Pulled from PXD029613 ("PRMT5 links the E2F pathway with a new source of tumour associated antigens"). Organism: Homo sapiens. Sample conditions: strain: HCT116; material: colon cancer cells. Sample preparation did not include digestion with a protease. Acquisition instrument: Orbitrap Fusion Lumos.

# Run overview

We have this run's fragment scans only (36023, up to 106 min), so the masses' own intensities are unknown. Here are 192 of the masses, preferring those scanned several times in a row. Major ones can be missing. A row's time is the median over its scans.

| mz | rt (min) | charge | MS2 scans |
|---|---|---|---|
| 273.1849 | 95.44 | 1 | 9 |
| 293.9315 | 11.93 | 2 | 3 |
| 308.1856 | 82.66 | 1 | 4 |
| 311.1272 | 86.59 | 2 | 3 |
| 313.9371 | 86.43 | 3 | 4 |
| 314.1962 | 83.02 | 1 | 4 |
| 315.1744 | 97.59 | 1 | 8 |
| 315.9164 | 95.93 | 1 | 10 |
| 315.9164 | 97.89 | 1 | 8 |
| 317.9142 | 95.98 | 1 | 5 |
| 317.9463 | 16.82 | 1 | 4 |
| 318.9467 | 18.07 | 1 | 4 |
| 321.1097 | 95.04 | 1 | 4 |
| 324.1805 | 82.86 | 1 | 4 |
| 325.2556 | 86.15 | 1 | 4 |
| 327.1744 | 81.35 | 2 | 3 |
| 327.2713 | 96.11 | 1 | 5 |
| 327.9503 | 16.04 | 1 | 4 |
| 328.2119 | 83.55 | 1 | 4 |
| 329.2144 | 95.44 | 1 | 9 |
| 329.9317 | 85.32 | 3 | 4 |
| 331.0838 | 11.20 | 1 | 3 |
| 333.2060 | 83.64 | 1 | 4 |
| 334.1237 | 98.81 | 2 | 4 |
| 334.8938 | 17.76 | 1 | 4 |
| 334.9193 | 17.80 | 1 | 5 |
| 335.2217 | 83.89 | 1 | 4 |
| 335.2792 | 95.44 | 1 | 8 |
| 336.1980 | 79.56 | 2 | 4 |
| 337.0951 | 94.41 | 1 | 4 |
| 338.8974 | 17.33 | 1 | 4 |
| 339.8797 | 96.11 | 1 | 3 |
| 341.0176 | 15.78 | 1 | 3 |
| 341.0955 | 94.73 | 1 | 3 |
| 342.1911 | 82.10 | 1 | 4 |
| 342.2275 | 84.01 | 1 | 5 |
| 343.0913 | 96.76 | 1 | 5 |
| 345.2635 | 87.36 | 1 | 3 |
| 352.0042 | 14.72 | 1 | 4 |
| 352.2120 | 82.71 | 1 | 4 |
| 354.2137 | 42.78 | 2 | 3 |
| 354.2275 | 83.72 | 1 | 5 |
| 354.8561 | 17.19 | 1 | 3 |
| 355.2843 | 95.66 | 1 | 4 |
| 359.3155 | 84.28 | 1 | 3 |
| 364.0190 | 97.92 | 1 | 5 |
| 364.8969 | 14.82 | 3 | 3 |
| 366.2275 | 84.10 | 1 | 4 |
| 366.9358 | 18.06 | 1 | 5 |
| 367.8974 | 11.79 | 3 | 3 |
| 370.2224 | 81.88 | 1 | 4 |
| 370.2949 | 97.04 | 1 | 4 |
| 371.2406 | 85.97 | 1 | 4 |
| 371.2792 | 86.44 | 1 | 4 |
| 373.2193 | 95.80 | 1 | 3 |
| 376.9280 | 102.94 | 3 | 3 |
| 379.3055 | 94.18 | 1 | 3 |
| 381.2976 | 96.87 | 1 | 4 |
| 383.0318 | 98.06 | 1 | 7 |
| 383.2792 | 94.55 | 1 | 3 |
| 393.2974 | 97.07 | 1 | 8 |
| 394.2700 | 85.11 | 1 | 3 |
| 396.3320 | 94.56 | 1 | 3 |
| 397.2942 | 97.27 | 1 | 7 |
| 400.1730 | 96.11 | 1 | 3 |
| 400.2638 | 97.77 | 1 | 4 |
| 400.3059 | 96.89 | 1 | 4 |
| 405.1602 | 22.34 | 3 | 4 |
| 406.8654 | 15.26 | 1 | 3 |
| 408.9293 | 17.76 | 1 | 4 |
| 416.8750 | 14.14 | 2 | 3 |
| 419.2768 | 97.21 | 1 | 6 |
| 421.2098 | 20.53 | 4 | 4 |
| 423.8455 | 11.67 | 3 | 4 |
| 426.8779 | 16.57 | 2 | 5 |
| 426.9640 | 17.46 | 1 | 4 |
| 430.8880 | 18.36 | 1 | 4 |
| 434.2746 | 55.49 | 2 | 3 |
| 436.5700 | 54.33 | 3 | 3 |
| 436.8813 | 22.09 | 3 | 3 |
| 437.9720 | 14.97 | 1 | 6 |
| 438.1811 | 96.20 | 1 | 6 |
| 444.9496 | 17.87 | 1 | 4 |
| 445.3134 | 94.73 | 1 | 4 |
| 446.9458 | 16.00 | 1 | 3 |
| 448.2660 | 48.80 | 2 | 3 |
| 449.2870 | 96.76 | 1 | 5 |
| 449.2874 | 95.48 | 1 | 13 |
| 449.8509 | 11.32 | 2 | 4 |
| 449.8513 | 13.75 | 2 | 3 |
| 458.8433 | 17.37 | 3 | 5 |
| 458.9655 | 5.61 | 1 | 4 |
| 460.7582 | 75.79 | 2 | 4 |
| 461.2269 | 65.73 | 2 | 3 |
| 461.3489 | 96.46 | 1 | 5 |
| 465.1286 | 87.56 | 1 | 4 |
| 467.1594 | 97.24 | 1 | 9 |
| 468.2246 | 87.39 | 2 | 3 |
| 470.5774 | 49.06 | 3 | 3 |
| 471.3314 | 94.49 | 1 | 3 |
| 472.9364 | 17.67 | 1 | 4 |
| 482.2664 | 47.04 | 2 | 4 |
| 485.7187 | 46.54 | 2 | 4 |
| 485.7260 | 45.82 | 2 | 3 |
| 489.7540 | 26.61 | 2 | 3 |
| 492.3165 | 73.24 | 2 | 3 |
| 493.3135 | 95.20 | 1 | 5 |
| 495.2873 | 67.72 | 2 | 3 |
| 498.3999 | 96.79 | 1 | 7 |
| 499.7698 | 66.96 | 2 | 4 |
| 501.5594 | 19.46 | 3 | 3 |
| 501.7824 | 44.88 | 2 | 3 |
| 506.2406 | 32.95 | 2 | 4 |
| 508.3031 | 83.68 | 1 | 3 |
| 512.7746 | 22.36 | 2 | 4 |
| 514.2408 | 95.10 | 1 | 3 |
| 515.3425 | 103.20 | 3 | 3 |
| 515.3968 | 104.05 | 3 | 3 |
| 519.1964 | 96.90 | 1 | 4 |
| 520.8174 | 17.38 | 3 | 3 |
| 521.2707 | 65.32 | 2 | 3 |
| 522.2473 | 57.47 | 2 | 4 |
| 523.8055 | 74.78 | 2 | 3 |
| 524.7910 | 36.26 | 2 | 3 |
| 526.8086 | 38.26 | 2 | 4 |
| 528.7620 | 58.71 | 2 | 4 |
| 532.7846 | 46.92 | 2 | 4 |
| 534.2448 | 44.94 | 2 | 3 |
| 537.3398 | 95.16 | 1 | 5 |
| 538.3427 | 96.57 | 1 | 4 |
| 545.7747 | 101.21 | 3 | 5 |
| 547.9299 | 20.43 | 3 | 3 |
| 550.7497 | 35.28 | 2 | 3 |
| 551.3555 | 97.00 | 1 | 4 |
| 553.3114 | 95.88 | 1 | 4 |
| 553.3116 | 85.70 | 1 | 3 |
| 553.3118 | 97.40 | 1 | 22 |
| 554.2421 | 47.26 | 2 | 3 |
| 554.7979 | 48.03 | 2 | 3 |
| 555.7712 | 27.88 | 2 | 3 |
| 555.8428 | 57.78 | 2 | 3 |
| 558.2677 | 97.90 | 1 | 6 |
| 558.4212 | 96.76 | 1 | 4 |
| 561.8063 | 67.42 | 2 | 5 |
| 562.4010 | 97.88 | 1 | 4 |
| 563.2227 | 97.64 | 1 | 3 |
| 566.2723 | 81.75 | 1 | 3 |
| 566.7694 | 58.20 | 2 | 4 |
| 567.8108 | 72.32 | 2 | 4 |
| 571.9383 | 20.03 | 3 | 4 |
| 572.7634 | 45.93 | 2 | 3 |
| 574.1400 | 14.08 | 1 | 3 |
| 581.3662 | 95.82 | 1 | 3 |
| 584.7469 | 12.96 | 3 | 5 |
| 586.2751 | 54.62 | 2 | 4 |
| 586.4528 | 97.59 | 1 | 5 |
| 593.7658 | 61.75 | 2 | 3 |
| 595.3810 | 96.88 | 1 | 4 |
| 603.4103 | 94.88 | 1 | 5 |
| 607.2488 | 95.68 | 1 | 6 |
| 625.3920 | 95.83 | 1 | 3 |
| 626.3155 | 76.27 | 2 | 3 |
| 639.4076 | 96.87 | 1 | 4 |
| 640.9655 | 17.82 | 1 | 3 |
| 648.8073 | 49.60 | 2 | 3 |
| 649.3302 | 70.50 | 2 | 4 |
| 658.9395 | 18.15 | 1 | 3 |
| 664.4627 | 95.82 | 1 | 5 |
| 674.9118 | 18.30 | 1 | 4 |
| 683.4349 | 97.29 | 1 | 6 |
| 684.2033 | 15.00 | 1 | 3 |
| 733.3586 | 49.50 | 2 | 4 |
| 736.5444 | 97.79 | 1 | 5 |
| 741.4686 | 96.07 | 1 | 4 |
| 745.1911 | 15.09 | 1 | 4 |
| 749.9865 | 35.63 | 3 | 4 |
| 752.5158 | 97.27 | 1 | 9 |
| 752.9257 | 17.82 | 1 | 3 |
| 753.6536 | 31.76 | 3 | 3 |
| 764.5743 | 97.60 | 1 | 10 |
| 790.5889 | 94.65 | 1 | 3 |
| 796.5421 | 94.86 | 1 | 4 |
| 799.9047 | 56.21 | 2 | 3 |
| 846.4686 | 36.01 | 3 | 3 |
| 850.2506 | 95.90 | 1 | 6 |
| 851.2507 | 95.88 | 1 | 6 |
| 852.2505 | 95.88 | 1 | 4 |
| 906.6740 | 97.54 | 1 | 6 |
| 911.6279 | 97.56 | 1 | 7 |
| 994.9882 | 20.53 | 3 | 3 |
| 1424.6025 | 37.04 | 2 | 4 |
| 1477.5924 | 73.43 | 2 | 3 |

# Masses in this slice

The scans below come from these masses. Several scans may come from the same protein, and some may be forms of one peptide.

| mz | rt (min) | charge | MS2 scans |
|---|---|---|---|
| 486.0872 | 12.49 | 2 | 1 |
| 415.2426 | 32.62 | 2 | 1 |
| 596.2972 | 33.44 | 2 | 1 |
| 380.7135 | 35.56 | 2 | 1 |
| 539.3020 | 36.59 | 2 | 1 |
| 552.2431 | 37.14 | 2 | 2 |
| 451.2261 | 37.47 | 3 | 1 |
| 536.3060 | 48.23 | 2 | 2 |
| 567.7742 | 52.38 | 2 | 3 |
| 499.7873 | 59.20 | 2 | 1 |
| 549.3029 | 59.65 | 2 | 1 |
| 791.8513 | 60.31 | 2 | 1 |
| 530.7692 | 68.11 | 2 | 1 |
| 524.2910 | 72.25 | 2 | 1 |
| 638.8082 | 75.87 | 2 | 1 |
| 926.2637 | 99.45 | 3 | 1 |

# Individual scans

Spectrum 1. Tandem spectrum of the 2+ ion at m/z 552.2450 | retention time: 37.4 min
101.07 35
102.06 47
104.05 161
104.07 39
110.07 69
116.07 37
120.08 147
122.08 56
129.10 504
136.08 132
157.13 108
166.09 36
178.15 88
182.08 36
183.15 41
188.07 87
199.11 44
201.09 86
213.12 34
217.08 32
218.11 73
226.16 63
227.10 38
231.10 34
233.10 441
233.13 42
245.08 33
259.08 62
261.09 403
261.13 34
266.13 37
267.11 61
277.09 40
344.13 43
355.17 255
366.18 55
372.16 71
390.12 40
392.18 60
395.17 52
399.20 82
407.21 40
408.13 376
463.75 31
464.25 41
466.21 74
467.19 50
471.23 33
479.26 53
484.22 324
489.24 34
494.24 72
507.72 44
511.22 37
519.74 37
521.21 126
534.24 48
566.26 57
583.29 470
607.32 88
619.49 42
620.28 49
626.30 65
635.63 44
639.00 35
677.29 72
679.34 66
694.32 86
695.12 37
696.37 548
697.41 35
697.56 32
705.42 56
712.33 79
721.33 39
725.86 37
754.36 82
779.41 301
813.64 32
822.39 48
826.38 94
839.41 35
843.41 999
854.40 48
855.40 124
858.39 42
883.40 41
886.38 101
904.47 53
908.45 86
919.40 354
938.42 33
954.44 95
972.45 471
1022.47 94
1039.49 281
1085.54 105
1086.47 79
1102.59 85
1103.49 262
Peak assignments: {"218.11": "y2", "355.17": "y3", "484.22": "y4", "583.29": "y5", "696.37": "y6", "843.41": "y7", "972.45": "y8", "261.09": "b2", "408.13": "b3", "521.21": "b4", "620.28": "b5", "886.38": "b7", "507.72": "b8++", "201.09": "y2-NH3", "466.21": "y4-H2O", "467.19": "y4-NH3", "566.26": "y5-NH3", "679.34": "y6-NH3", "779.41": "y7-CH4SO", "826.38": "y7-NH3", "908.45": "y8-CH4SO", "954.44": "y8-H2O", "344.13": "b3-CH4SO", "390.12": "b3-H2O", "822.39": "b7-CH4SO", "233.10": "a2", "858.39": "a7", "1103.49": "precursor", "233.13": "internal M(ox)L-CO", "259.08": "internal EM(ox)-H2O", "261.13": "internal M(ox)L", "266.13": "internal HQ", "267.11": "internal EH", "277.09": "internal EM(ox)", "366.18": "internal VEH", "395.17": "internal EHQ", "479.26": "internal LVEH", "489.24": "internal EM(ox)LV", "494.24": "internal VEHQ", "101.07": "imm. Q", "102.06": "imm. E", "104.05": "imm. M", "110.07": "imm. H"}
Candidate peptides: {"MEM(ox)LVEHQA": "99%"}
From: 26S proteasome non-ATPase regulatory subunit 13 (PSMD13, Q9UNM6)

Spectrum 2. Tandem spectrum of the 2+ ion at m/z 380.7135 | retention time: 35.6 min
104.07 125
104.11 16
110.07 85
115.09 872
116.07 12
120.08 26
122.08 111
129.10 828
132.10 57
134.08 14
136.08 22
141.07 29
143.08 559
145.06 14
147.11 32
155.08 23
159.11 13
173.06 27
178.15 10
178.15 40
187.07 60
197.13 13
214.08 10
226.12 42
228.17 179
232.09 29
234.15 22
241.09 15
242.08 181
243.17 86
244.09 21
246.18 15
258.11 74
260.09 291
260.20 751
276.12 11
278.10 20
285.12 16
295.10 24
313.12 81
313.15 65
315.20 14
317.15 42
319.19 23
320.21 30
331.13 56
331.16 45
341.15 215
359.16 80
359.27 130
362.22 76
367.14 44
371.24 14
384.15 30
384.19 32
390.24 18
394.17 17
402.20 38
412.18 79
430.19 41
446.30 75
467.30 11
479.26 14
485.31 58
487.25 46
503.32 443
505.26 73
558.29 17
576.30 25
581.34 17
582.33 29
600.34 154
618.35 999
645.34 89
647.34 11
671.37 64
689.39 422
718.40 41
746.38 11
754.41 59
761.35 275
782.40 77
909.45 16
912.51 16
Peak assignments: {"132.10": "y1", "260.20": "y2", "359.27": "y3", "446.30": "y4", "503.32": "y5", "618.35": "y6", "689.39": "y7", "143.08": "b2", "258.11": "b3", "243.17": "y2-NH3", "485.31": "y5-H2O", "600.34": "y6-H2O", "671.37": "y7-H2O", "384.15": "b5-H2O", "115.09": "a2", "145.06": "internal GS", "173.06": "internal DG", "187.07": "internal AD", "228.17": "internal VK", "242.08": "internal DGS-H2O", "244.09": "internal ADG", "260.09": "internal DGS", "315.20": "internal SVK", "331.13": "internal ADGS", "359.16": "internal DGSV"}
Candidate peptides: {"AADGSVKL": "99%"}
From: U4/U6 small nuclear ribonucleoprotein Prp4 (PRPF4, O43172)

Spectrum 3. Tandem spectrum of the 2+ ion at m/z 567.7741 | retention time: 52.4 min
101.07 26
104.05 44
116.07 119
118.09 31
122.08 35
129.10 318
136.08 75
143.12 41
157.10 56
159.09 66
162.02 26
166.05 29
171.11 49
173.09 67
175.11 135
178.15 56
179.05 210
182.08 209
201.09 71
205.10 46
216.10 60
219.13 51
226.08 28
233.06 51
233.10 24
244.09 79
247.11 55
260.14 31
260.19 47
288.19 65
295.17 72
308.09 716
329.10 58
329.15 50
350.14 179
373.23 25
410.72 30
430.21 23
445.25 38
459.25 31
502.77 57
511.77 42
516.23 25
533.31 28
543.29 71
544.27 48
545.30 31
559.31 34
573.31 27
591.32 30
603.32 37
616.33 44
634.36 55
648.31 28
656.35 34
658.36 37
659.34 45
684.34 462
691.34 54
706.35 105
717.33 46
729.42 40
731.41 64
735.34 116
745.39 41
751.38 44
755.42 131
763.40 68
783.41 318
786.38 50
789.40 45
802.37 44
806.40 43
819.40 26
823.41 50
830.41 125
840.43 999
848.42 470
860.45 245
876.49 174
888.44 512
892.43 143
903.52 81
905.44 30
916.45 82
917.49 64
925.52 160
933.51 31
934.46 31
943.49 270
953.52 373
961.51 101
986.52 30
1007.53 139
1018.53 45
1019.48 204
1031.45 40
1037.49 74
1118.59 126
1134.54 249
Peak assignments: {"116.07": "y1", "247.11": "y2", "659.34": "y5", "806.40": "y6", "934.46": "y7", "201.09": "b2", "329.15": "b3", "751.38": "b6", "888.44": "b7", "1019.48": "b8", "173.09": "a2", "860.45": "a7", "1134.54": "precursor", "101.07": "imm. Q", "104.05": "imm. M"}
Candidate peptides: {"AEQFKFHMP": "90%"}
From: Spindle and kinetochore-associated protein 2 (SKA2, Q8WVK7)

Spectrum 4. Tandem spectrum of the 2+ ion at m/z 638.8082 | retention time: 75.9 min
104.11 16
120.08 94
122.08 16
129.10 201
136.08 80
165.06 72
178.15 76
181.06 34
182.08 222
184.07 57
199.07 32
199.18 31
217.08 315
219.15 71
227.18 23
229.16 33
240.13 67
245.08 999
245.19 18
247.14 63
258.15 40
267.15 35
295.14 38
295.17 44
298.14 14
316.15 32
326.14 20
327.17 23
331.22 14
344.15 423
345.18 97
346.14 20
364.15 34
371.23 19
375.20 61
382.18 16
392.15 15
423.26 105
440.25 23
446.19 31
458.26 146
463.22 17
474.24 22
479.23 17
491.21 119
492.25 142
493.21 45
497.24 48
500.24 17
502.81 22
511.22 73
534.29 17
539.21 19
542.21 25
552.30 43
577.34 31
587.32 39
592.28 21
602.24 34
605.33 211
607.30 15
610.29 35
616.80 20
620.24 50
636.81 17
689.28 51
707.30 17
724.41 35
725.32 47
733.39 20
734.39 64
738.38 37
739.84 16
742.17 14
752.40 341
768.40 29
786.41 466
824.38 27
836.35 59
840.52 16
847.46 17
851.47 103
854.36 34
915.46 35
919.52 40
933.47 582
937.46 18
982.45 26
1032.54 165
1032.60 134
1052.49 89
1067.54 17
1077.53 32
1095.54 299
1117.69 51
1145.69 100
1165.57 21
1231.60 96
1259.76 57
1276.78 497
Peak assignments: {"182.08": "y1", "295.17": "y2", "423.26": "y3", "552.30": "y4", "786.41": "y6", "933.47": "y7", "1032.54": "y8", "245.08": "b2", "344.15": "b3", "491.21": "b4", "725.32": "b6", "854.36": "b7", "982.45": "b8", "1095.54": "b9", "534.29": "y4-H2O", "768.40": "y6-H2O", "915.46": "y7-H2O", "326.14": "b3-H2O", "707.30": "b6-H2O", "836.35": "b7-H2O", "1077.53": "b9-H2O", "217.08": "a2", "316.15": "a3", "463.22": "a4", "1067.54": "a9", "219.15": "internal VF-CO", "240.13": "internal EK-H2O", "247.14": "internal VF", "258.15": "internal EK", "267.15": "internal FF-CO", "295.14": "internal FF", "327.17": "internal SEK-H2O", "345.18": "internal SEK", "346.14": "internal FSE-H2O", "364.15": "internal FSE", "371.23": "internal EKI", "382.18": "internal FFS", "458.26": "internal SEKI", "492.25": "internal FSEK", "511.22": "internal FFSE", "120.08": "imm. F", "136.08": "imm. Y"}
Candidate peptides: {"DEVFFSEKIY": "99%"}
From: Proteasome subunit alpha type-4 (PSMA4, P25789)

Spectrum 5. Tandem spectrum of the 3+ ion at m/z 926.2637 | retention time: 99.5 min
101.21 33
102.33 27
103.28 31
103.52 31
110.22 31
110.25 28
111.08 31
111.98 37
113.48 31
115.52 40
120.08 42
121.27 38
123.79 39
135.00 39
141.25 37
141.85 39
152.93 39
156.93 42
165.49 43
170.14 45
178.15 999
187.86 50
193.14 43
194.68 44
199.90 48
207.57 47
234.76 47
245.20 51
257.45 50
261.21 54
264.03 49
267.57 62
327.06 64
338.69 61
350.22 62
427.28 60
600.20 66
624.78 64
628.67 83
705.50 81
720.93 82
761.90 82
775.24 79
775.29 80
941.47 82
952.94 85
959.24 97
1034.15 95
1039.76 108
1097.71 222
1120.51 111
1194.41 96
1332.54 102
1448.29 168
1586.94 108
Peak assignments: none made
Candidate peptides: unassigned

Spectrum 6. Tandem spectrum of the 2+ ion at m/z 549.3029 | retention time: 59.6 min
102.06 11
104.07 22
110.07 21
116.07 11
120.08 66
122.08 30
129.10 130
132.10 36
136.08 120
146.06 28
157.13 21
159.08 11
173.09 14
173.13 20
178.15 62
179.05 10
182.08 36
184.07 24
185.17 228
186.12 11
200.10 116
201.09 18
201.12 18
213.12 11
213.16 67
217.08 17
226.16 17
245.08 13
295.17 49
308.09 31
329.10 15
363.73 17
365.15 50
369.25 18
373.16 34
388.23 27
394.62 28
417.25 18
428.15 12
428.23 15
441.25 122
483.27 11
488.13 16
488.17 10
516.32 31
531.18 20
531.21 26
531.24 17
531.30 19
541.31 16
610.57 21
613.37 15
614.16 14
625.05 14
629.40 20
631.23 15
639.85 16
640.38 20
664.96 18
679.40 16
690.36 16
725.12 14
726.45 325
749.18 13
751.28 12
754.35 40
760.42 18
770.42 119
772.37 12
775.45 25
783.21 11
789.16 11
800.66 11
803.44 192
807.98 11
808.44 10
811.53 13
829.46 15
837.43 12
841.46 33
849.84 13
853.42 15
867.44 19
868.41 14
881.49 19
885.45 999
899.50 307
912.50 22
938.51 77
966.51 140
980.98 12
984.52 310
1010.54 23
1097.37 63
Peak assignments: {"132.10": "y1", "295.17": "y2", "770.42": "y6", "885.45": "y7", "984.52": "y8", "213.16": "b2", "541.31": "b5", "640.38": "b6", "803.44": "b7", "966.51": "b8", "867.44": "y7-H2O", "185.17": "a2", "775.45": "a7", "938.51": "a8", "428.23": "internal VDGR", "136.08": "imm. Y"}
Candidate peptides: {"IVDGRVYYI": "99%"}
From: Transcriptional regulator Kaiso (ZBTB33, Q86T24)

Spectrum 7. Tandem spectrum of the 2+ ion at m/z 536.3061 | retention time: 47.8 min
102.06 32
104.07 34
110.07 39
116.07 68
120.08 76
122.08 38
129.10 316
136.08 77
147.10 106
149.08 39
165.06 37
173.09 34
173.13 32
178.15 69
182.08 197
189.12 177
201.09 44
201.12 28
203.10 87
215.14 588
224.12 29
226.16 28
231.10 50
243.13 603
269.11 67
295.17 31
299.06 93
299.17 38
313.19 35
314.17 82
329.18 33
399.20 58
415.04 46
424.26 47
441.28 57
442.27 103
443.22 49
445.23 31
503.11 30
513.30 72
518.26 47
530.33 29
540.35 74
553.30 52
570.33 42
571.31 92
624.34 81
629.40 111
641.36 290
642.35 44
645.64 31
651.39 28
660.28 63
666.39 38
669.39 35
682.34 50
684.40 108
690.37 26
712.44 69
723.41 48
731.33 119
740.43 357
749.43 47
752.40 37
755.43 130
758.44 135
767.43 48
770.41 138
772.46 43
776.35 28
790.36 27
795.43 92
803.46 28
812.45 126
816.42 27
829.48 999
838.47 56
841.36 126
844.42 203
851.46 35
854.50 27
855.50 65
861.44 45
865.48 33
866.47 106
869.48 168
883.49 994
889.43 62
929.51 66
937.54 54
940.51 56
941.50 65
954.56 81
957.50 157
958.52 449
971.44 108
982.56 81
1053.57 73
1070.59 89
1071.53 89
Peak assignments: {"189.12": "y2", "629.40": "y6", "758.44": "y7", "829.48": "y8", "958.52": "y9", "243.13": "b2", "314.17": "b3", "443.22": "b4", "571.31": "b5", "684.40": "b6", "755.43": "b7", "883.49": "b8", "982.56": "b9", "299.17": "y3-H2O", "740.43": "y7-H2O", "812.45": "y8-NH3", "940.51": "y9-H2O", "941.50": "y9-NH3", "553.30": "b5-H2O", "666.39": "b6-H2O", "865.48": "b8-H2O", "866.47": "b8-NH3", "215.14": "a2", "954.56": "a9", "173.09": "internal EA-CO", "201.09": "internal EA", "313.19": "internal IAQ", "329.18": "internal AEK", "441.28": "internal KIAQ", "442.27": "internal AEKI", "102.06": "imm. E"}
Candidate peptides: {"IEAEKIAQVA": "99%"}
From: Erlin-1 (ERLIN1, O75477)

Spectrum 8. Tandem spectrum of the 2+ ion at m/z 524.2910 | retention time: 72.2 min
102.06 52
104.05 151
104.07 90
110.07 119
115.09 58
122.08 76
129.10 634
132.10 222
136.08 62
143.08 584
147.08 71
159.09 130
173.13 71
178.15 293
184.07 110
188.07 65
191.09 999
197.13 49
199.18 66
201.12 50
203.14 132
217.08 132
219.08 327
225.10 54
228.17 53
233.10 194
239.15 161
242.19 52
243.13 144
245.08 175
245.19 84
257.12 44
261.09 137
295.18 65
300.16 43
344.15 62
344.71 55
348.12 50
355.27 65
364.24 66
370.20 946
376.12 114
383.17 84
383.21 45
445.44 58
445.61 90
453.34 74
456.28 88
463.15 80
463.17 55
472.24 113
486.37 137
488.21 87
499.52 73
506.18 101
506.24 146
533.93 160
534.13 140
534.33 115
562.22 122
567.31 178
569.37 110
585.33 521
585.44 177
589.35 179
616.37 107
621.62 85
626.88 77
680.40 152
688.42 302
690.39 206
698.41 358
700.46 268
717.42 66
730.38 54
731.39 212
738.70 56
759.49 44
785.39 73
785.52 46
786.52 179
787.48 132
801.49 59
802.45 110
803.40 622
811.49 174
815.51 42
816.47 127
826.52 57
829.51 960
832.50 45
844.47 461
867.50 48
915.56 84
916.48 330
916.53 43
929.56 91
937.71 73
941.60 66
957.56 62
Peak assignments: {"132.10": "y1", "245.19": "y2", "486.37": "y4", "585.44": "y5", "700.46": "y6", "829.51": "y7", "219.08": "b2", "348.12": "b3", "463.15": "b4", "562.22": "b5", "803.40": "b7", "916.48": "b8", "811.49": "y7-H2O", "785.39": "b7-H2O", "191.09": "a2", "344.15": "internal EDV", "355.27": "internal KIL", "376.12": "internal MED", "456.28": "internal DVKI", "472.24": "internal EDVK", "102.06": "imm. E", "104.05": "imm. M"}
Candidate peptides: {"SMEDVKILL": "99%"}
From: RNA cytosine C(5)-methyltransferase NSUN2 (NSUN2, Q08J23)

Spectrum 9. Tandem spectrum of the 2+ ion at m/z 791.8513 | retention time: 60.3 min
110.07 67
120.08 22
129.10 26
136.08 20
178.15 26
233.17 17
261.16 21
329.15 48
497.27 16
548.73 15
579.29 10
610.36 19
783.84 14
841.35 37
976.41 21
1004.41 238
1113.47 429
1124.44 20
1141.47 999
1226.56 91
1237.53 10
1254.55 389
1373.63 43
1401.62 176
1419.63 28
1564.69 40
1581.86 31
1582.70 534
Peak assignments: {"329.15": "y2", "579.29": "y4", "841.35": "b7", "1004.41": "b8", "1141.47": "b9", "1254.55": "b10", "1401.62": "b11", "1124.44": "b9-NH3", "1237.53": "b10-NH3", "976.41": "a8", "1113.47": "a9", "1226.56": "a10", "1373.63": "a11", "1582.70": "precursor", "233.17": "internal IF-CO", "261.16": "internal IF", "110.07": "imm. H", "120.08": "imm. F", "136.08": "imm. Y"}
Candidate peptides: {"(pyro)-QSENERNYHIFY": "90%"}
From: Unconventional myosin-Vc (MYO5C, Q9NQX4)

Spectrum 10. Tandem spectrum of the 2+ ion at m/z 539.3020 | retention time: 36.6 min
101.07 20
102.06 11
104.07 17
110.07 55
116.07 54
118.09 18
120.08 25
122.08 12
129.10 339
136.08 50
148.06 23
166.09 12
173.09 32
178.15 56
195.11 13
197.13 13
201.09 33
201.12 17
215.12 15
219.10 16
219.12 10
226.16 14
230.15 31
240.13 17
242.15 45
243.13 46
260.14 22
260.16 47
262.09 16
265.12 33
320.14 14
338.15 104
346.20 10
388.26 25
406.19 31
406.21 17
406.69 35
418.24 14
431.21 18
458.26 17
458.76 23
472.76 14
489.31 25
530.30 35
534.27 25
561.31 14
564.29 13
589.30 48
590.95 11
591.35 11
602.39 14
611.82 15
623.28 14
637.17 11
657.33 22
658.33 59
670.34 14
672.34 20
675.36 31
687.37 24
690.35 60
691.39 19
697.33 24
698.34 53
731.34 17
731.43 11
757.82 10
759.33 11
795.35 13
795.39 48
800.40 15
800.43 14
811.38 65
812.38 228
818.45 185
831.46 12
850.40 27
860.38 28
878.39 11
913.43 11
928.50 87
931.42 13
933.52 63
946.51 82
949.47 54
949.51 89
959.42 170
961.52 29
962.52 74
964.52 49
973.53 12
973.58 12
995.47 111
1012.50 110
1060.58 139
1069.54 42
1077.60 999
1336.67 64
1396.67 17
Peak assignments: {"260.16": "y2", "388.26": "y3", "489.31": "y4", "602.39": "y5", "731.43": "y6", "949.51": "y8", "260.14": "b2", "589.30": "b5", "690.35": "b6", "818.45": "b7", "946.51": "b8", "242.15": "y2-H2O", "243.13": "y2-NH3", "672.34": "b6-H2O", "800.43": "b7-H2O", "928.50": "b8-H2O", "561.31": "a5", "530.30": "precursor-H2O++", "1077.60": "precursor", "101.07": "imm. Q", "102.06": "imm. E"}
Candidate peptides: {"KMSEITKQL": "99%"}
From: Unconventional myosin-Vc (MYO5C, Q9NQX4)
Probable second peptide in the scan: AEHPVYNM(ox)V (2+, m/z 538.25): y1 118.09, b2 201.09, y2 265.12, b3 338.15, b5 534.27, b6 697.33, b7 811.38

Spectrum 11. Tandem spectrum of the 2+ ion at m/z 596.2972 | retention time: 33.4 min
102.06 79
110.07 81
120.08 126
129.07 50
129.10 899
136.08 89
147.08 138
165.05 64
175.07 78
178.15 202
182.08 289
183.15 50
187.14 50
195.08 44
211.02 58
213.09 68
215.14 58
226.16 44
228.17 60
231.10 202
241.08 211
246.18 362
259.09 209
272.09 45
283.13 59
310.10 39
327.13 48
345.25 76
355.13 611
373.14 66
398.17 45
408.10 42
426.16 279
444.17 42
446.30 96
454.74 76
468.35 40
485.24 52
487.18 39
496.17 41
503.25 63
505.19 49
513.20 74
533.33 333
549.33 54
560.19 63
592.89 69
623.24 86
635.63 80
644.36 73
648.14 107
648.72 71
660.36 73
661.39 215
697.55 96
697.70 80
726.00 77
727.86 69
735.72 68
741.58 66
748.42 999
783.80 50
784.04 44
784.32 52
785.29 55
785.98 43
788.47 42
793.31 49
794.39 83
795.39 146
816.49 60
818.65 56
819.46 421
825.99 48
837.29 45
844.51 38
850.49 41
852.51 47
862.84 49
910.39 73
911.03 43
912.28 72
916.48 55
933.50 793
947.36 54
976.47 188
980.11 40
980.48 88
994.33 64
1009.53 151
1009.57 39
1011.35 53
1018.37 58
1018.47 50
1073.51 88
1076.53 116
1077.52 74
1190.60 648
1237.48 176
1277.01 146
Peak assignments: {"246.18": "y2", "345.25": "y3", "446.30": "y4", "533.33": "y5", "661.39": "y6", "748.42": "y7", "819.46": "y8", "933.50": "y9", "259.09": "b2", "373.14": "b3", "444.17": "b4", "228.17": "y2-H2O", "644.36": "y6-NH3", "916.48": "y9-NH3", "241.08": "b2-H2O", "355.13": "b3-H2O", "426.16": "b4-H2O", "513.20": "b5-H2O", "102.06": "a1", "231.10": "a2"}
Candidate peptides: {"EENASQSTVKV": "99%"}
From: Interleukin enhancer-binding factor 2 (ILF2, Q12905)

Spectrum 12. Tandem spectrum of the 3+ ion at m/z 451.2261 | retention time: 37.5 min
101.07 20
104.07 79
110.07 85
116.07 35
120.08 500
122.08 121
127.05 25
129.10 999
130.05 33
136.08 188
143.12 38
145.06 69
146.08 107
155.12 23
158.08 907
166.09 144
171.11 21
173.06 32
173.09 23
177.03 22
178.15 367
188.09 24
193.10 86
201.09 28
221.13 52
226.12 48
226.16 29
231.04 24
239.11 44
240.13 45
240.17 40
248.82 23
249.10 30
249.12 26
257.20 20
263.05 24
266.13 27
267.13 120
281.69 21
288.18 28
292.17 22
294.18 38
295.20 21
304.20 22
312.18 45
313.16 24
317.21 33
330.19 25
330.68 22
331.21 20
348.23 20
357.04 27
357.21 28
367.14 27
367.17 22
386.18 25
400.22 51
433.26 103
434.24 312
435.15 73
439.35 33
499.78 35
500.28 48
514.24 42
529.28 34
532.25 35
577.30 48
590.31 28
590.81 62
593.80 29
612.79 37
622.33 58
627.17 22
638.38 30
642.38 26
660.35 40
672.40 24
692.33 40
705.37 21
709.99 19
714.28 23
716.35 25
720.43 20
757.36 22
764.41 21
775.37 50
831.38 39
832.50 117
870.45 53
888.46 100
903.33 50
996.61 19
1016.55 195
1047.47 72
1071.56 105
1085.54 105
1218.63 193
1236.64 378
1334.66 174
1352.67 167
Peak assignments: {"166.09": "y1", "267.13": "y2", "532.25": "y4", "660.35": "y5", "330.68": "y5++", "775.37": "y6", "888.46": "y7", "1016.55": "y8", "590.31": "y9++", "1236.64": "y10", "173.06": "b2", "577.30": "b5", "692.33": "b6", "1085.54": "b9", "593.80": "b10++", "249.12": "y2-H2O", "386.18": "y3-H2O", "514.24": "y4-H2O", "757.36": "y6-H2O", "870.45": "y7-H2O", "499.78": "y8-H2O++", "1218.63": "y10-H2O", "145.06": "a2", "357.21": "internal KLD", "367.17": "internal QHT", "101.07": "imm. Q", "110.07": "imm. H", "120.08": "imm. F", "136.08": "imm. Y"}
Candidate peptides: {"DGYKLDKQHTF": "99%"}
From: Eukaryotic translation initiation factor 3 subunit B (EIF3B, P55884)

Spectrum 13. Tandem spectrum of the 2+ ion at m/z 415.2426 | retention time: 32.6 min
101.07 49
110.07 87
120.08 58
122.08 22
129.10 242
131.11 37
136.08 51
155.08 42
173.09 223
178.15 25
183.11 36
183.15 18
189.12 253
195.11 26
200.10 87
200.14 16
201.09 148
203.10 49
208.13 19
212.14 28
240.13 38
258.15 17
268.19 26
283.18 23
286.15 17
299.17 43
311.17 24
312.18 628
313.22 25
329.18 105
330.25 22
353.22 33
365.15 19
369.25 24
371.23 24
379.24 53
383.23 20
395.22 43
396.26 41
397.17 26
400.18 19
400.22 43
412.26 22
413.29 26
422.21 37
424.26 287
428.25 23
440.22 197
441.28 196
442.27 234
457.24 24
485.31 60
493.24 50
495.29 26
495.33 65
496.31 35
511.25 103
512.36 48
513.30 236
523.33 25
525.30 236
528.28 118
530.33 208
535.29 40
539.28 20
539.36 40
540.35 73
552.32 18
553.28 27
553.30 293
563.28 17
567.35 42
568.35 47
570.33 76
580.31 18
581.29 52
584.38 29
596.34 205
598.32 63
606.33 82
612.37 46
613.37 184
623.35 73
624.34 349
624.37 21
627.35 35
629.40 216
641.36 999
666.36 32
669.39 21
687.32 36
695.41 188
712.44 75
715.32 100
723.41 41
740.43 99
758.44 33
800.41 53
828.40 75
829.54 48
Relative to scan 7, the neutral mass is about 242.13 Da lighter. The peaks in common include that scan's y2, y6 and y7. Moved by the same mass: scan 7's b4 to 201.09 (b2 here), b5 to 329.18 (b3 here), b6 to 442.27 (b4 here), b7 to 513.30 (b5 here), b8 to 641.36 (b6 here).
Peak assignments: {"189.12": "y2", "629.40": "y6", "758.44": "y7", "201.09": "b2", "329.18": "b3", "442.27": "b4", "513.30": "b5", "641.36": "b6", "740.43": "b7", "299.17": "y3-H2O", "612.37": "y6-NH3", "311.17": "b3-H2O", "424.26": "b4-H2O", "495.29": "b5-H2O", "623.35": "b6-H2O", "624.34": "b6-NH3", "312.18": "b6-H2O++", "723.41": "b7-NH3", "173.09": "a2", "485.31": "a5", "613.37": "a6", "712.44": "a7", "200.10": "internal AQ", "240.13": "internal EK-H2O", "258.15": "internal EK", "313.22": "internal KIA", "353.22": "internal EKI-H2O", "371.23": "internal EKI", "412.26": "internal IAQV", "441.28": "internal KIAQ", "101.07": "imm. Q"}
Candidate peptides: {"AEKIAQVA": "99%"}
From: Erlin-1 (ERLIN1, O75477)

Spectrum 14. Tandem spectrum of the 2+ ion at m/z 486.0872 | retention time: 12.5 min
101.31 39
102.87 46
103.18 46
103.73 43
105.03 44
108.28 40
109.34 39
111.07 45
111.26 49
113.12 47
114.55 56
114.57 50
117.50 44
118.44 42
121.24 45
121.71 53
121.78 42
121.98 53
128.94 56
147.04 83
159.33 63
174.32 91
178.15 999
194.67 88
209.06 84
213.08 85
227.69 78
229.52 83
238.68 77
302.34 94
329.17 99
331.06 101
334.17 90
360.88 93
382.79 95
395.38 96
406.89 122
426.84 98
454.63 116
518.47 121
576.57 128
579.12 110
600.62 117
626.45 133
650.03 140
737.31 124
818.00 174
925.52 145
Peak assignments: none made
Candidate peptides: unassigned

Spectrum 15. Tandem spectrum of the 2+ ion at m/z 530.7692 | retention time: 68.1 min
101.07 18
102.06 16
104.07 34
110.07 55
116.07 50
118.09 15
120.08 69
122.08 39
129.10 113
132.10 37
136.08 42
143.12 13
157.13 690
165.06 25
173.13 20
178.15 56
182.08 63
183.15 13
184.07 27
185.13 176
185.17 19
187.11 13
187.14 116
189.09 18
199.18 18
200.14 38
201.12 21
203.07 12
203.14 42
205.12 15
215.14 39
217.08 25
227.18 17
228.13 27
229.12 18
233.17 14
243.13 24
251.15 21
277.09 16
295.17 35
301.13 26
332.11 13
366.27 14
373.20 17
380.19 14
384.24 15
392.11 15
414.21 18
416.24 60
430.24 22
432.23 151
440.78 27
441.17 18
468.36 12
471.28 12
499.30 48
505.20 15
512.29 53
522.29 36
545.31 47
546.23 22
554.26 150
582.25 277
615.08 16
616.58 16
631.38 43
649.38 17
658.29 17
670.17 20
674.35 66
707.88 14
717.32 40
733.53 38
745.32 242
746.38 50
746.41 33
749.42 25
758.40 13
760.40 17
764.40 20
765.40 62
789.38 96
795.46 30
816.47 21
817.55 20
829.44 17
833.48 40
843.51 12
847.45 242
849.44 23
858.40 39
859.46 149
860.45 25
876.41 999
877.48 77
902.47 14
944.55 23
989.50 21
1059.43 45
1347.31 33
Peak assignments: {"132.10": "y1", "295.17": "y2", "432.23": "y3", "545.31": "y4", "674.35": "y5", "789.38": "y6", "876.41": "y7", "989.50": "y8", "185.13": "b2", "414.21": "y3-H2O", "858.40": "y7-H2O", "157.13": "a2", "173.13": "internal IS-CO", "201.12": "internal IS", "203.07": "internal SD", "215.14": "internal EL-CO", "243.13": "internal EL", "251.15": "internal LH", "301.13": "internal HY", "332.11": "internal SDE", "380.19": "internal ELH", "102.06": "imm. E", "110.07": "imm. H", "136.08": "imm. Y"}
Candidate peptides: {"AISDELHYL": "99%"}
From: Vacuolar protein sorting-associated protein 35 (VPS35, Q96QK1)

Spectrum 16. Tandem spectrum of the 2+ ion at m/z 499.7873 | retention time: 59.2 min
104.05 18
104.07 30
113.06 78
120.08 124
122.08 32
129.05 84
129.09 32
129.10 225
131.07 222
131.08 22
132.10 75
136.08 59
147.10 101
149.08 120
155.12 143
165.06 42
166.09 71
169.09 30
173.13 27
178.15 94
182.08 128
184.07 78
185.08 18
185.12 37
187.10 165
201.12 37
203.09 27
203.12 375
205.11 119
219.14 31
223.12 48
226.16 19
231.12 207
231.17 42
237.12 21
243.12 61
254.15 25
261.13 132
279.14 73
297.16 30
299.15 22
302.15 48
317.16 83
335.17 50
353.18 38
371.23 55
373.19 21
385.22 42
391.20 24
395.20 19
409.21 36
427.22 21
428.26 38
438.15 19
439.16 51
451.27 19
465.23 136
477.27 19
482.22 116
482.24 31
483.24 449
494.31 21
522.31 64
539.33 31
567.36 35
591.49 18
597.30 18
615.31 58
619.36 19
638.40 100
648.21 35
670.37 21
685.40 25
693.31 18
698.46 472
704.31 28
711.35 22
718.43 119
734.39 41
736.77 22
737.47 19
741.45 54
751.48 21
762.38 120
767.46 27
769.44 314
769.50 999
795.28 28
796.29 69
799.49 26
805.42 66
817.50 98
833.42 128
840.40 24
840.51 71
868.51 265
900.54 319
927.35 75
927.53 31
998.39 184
Peak assignments: {"182.08": "y1", "477.27": "y4", "927.53": "y8", "522.31": "b5", "619.36": "b6", "718.43": "b7", "817.50": "b8", "254.15": "b3-H2O", "799.49": "b8-H2O", "131.08": "a2", "494.31": "a5", "136.08": "imm. Y"}
Candidate peptides: {"ASLLHPVVY": "90%"}
From: Adhesion G protein-coupled receptor A3 (ADGRA3, Q8IWK6)

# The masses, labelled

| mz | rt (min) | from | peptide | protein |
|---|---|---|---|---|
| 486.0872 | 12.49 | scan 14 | no label | - |
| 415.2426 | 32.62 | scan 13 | AEKIAQVA | ERLIN1 |
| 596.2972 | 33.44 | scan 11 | EENASQSTVKV | ILF2 |
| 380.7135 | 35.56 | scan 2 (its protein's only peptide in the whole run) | AADGSVKL | PRPF4 (rests on one peptide) |
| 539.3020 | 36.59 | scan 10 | KMSEITKQL | MYO5C |
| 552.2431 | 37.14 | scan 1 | MEM(ox)LVEHQA | PSMD13 |
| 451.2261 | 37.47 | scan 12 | DGYKLDKQHTF | EIF3B |
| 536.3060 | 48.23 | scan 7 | IEAEKIAQVA | ERLIN1 |
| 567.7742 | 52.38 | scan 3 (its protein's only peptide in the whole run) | AEQFKFHMP | SKA2 (rests on one peptide) |
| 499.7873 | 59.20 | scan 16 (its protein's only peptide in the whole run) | ASLLHPVVY | ADGRA3 (rests on one peptide) |
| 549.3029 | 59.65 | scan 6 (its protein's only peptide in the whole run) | IVDGRVYYI | ZBTB33 (rests on one peptide) |
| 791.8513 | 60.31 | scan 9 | (pyro)-QSENERNYHIFY | MYO5C |
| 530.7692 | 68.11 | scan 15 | AISDELHYL | VPS35 |
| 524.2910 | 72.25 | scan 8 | SMEDVKILL | NSUN2 |
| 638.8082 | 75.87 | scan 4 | DEVFFSEKIY | PSMA4 |
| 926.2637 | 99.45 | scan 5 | no label | - |

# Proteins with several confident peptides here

- Scans 7 and 13: 2 peptides of Erlin-1 (ERLIN1, O75477). These scans cover residues 218-227 of its 348 residues.
- Scans 9 and 10: 2 peptides of Unconventional myosin-Vc (MYO5C, Q9NQX4). These scans cover residues 250-261 and 1102-1110 of its 1742 residues.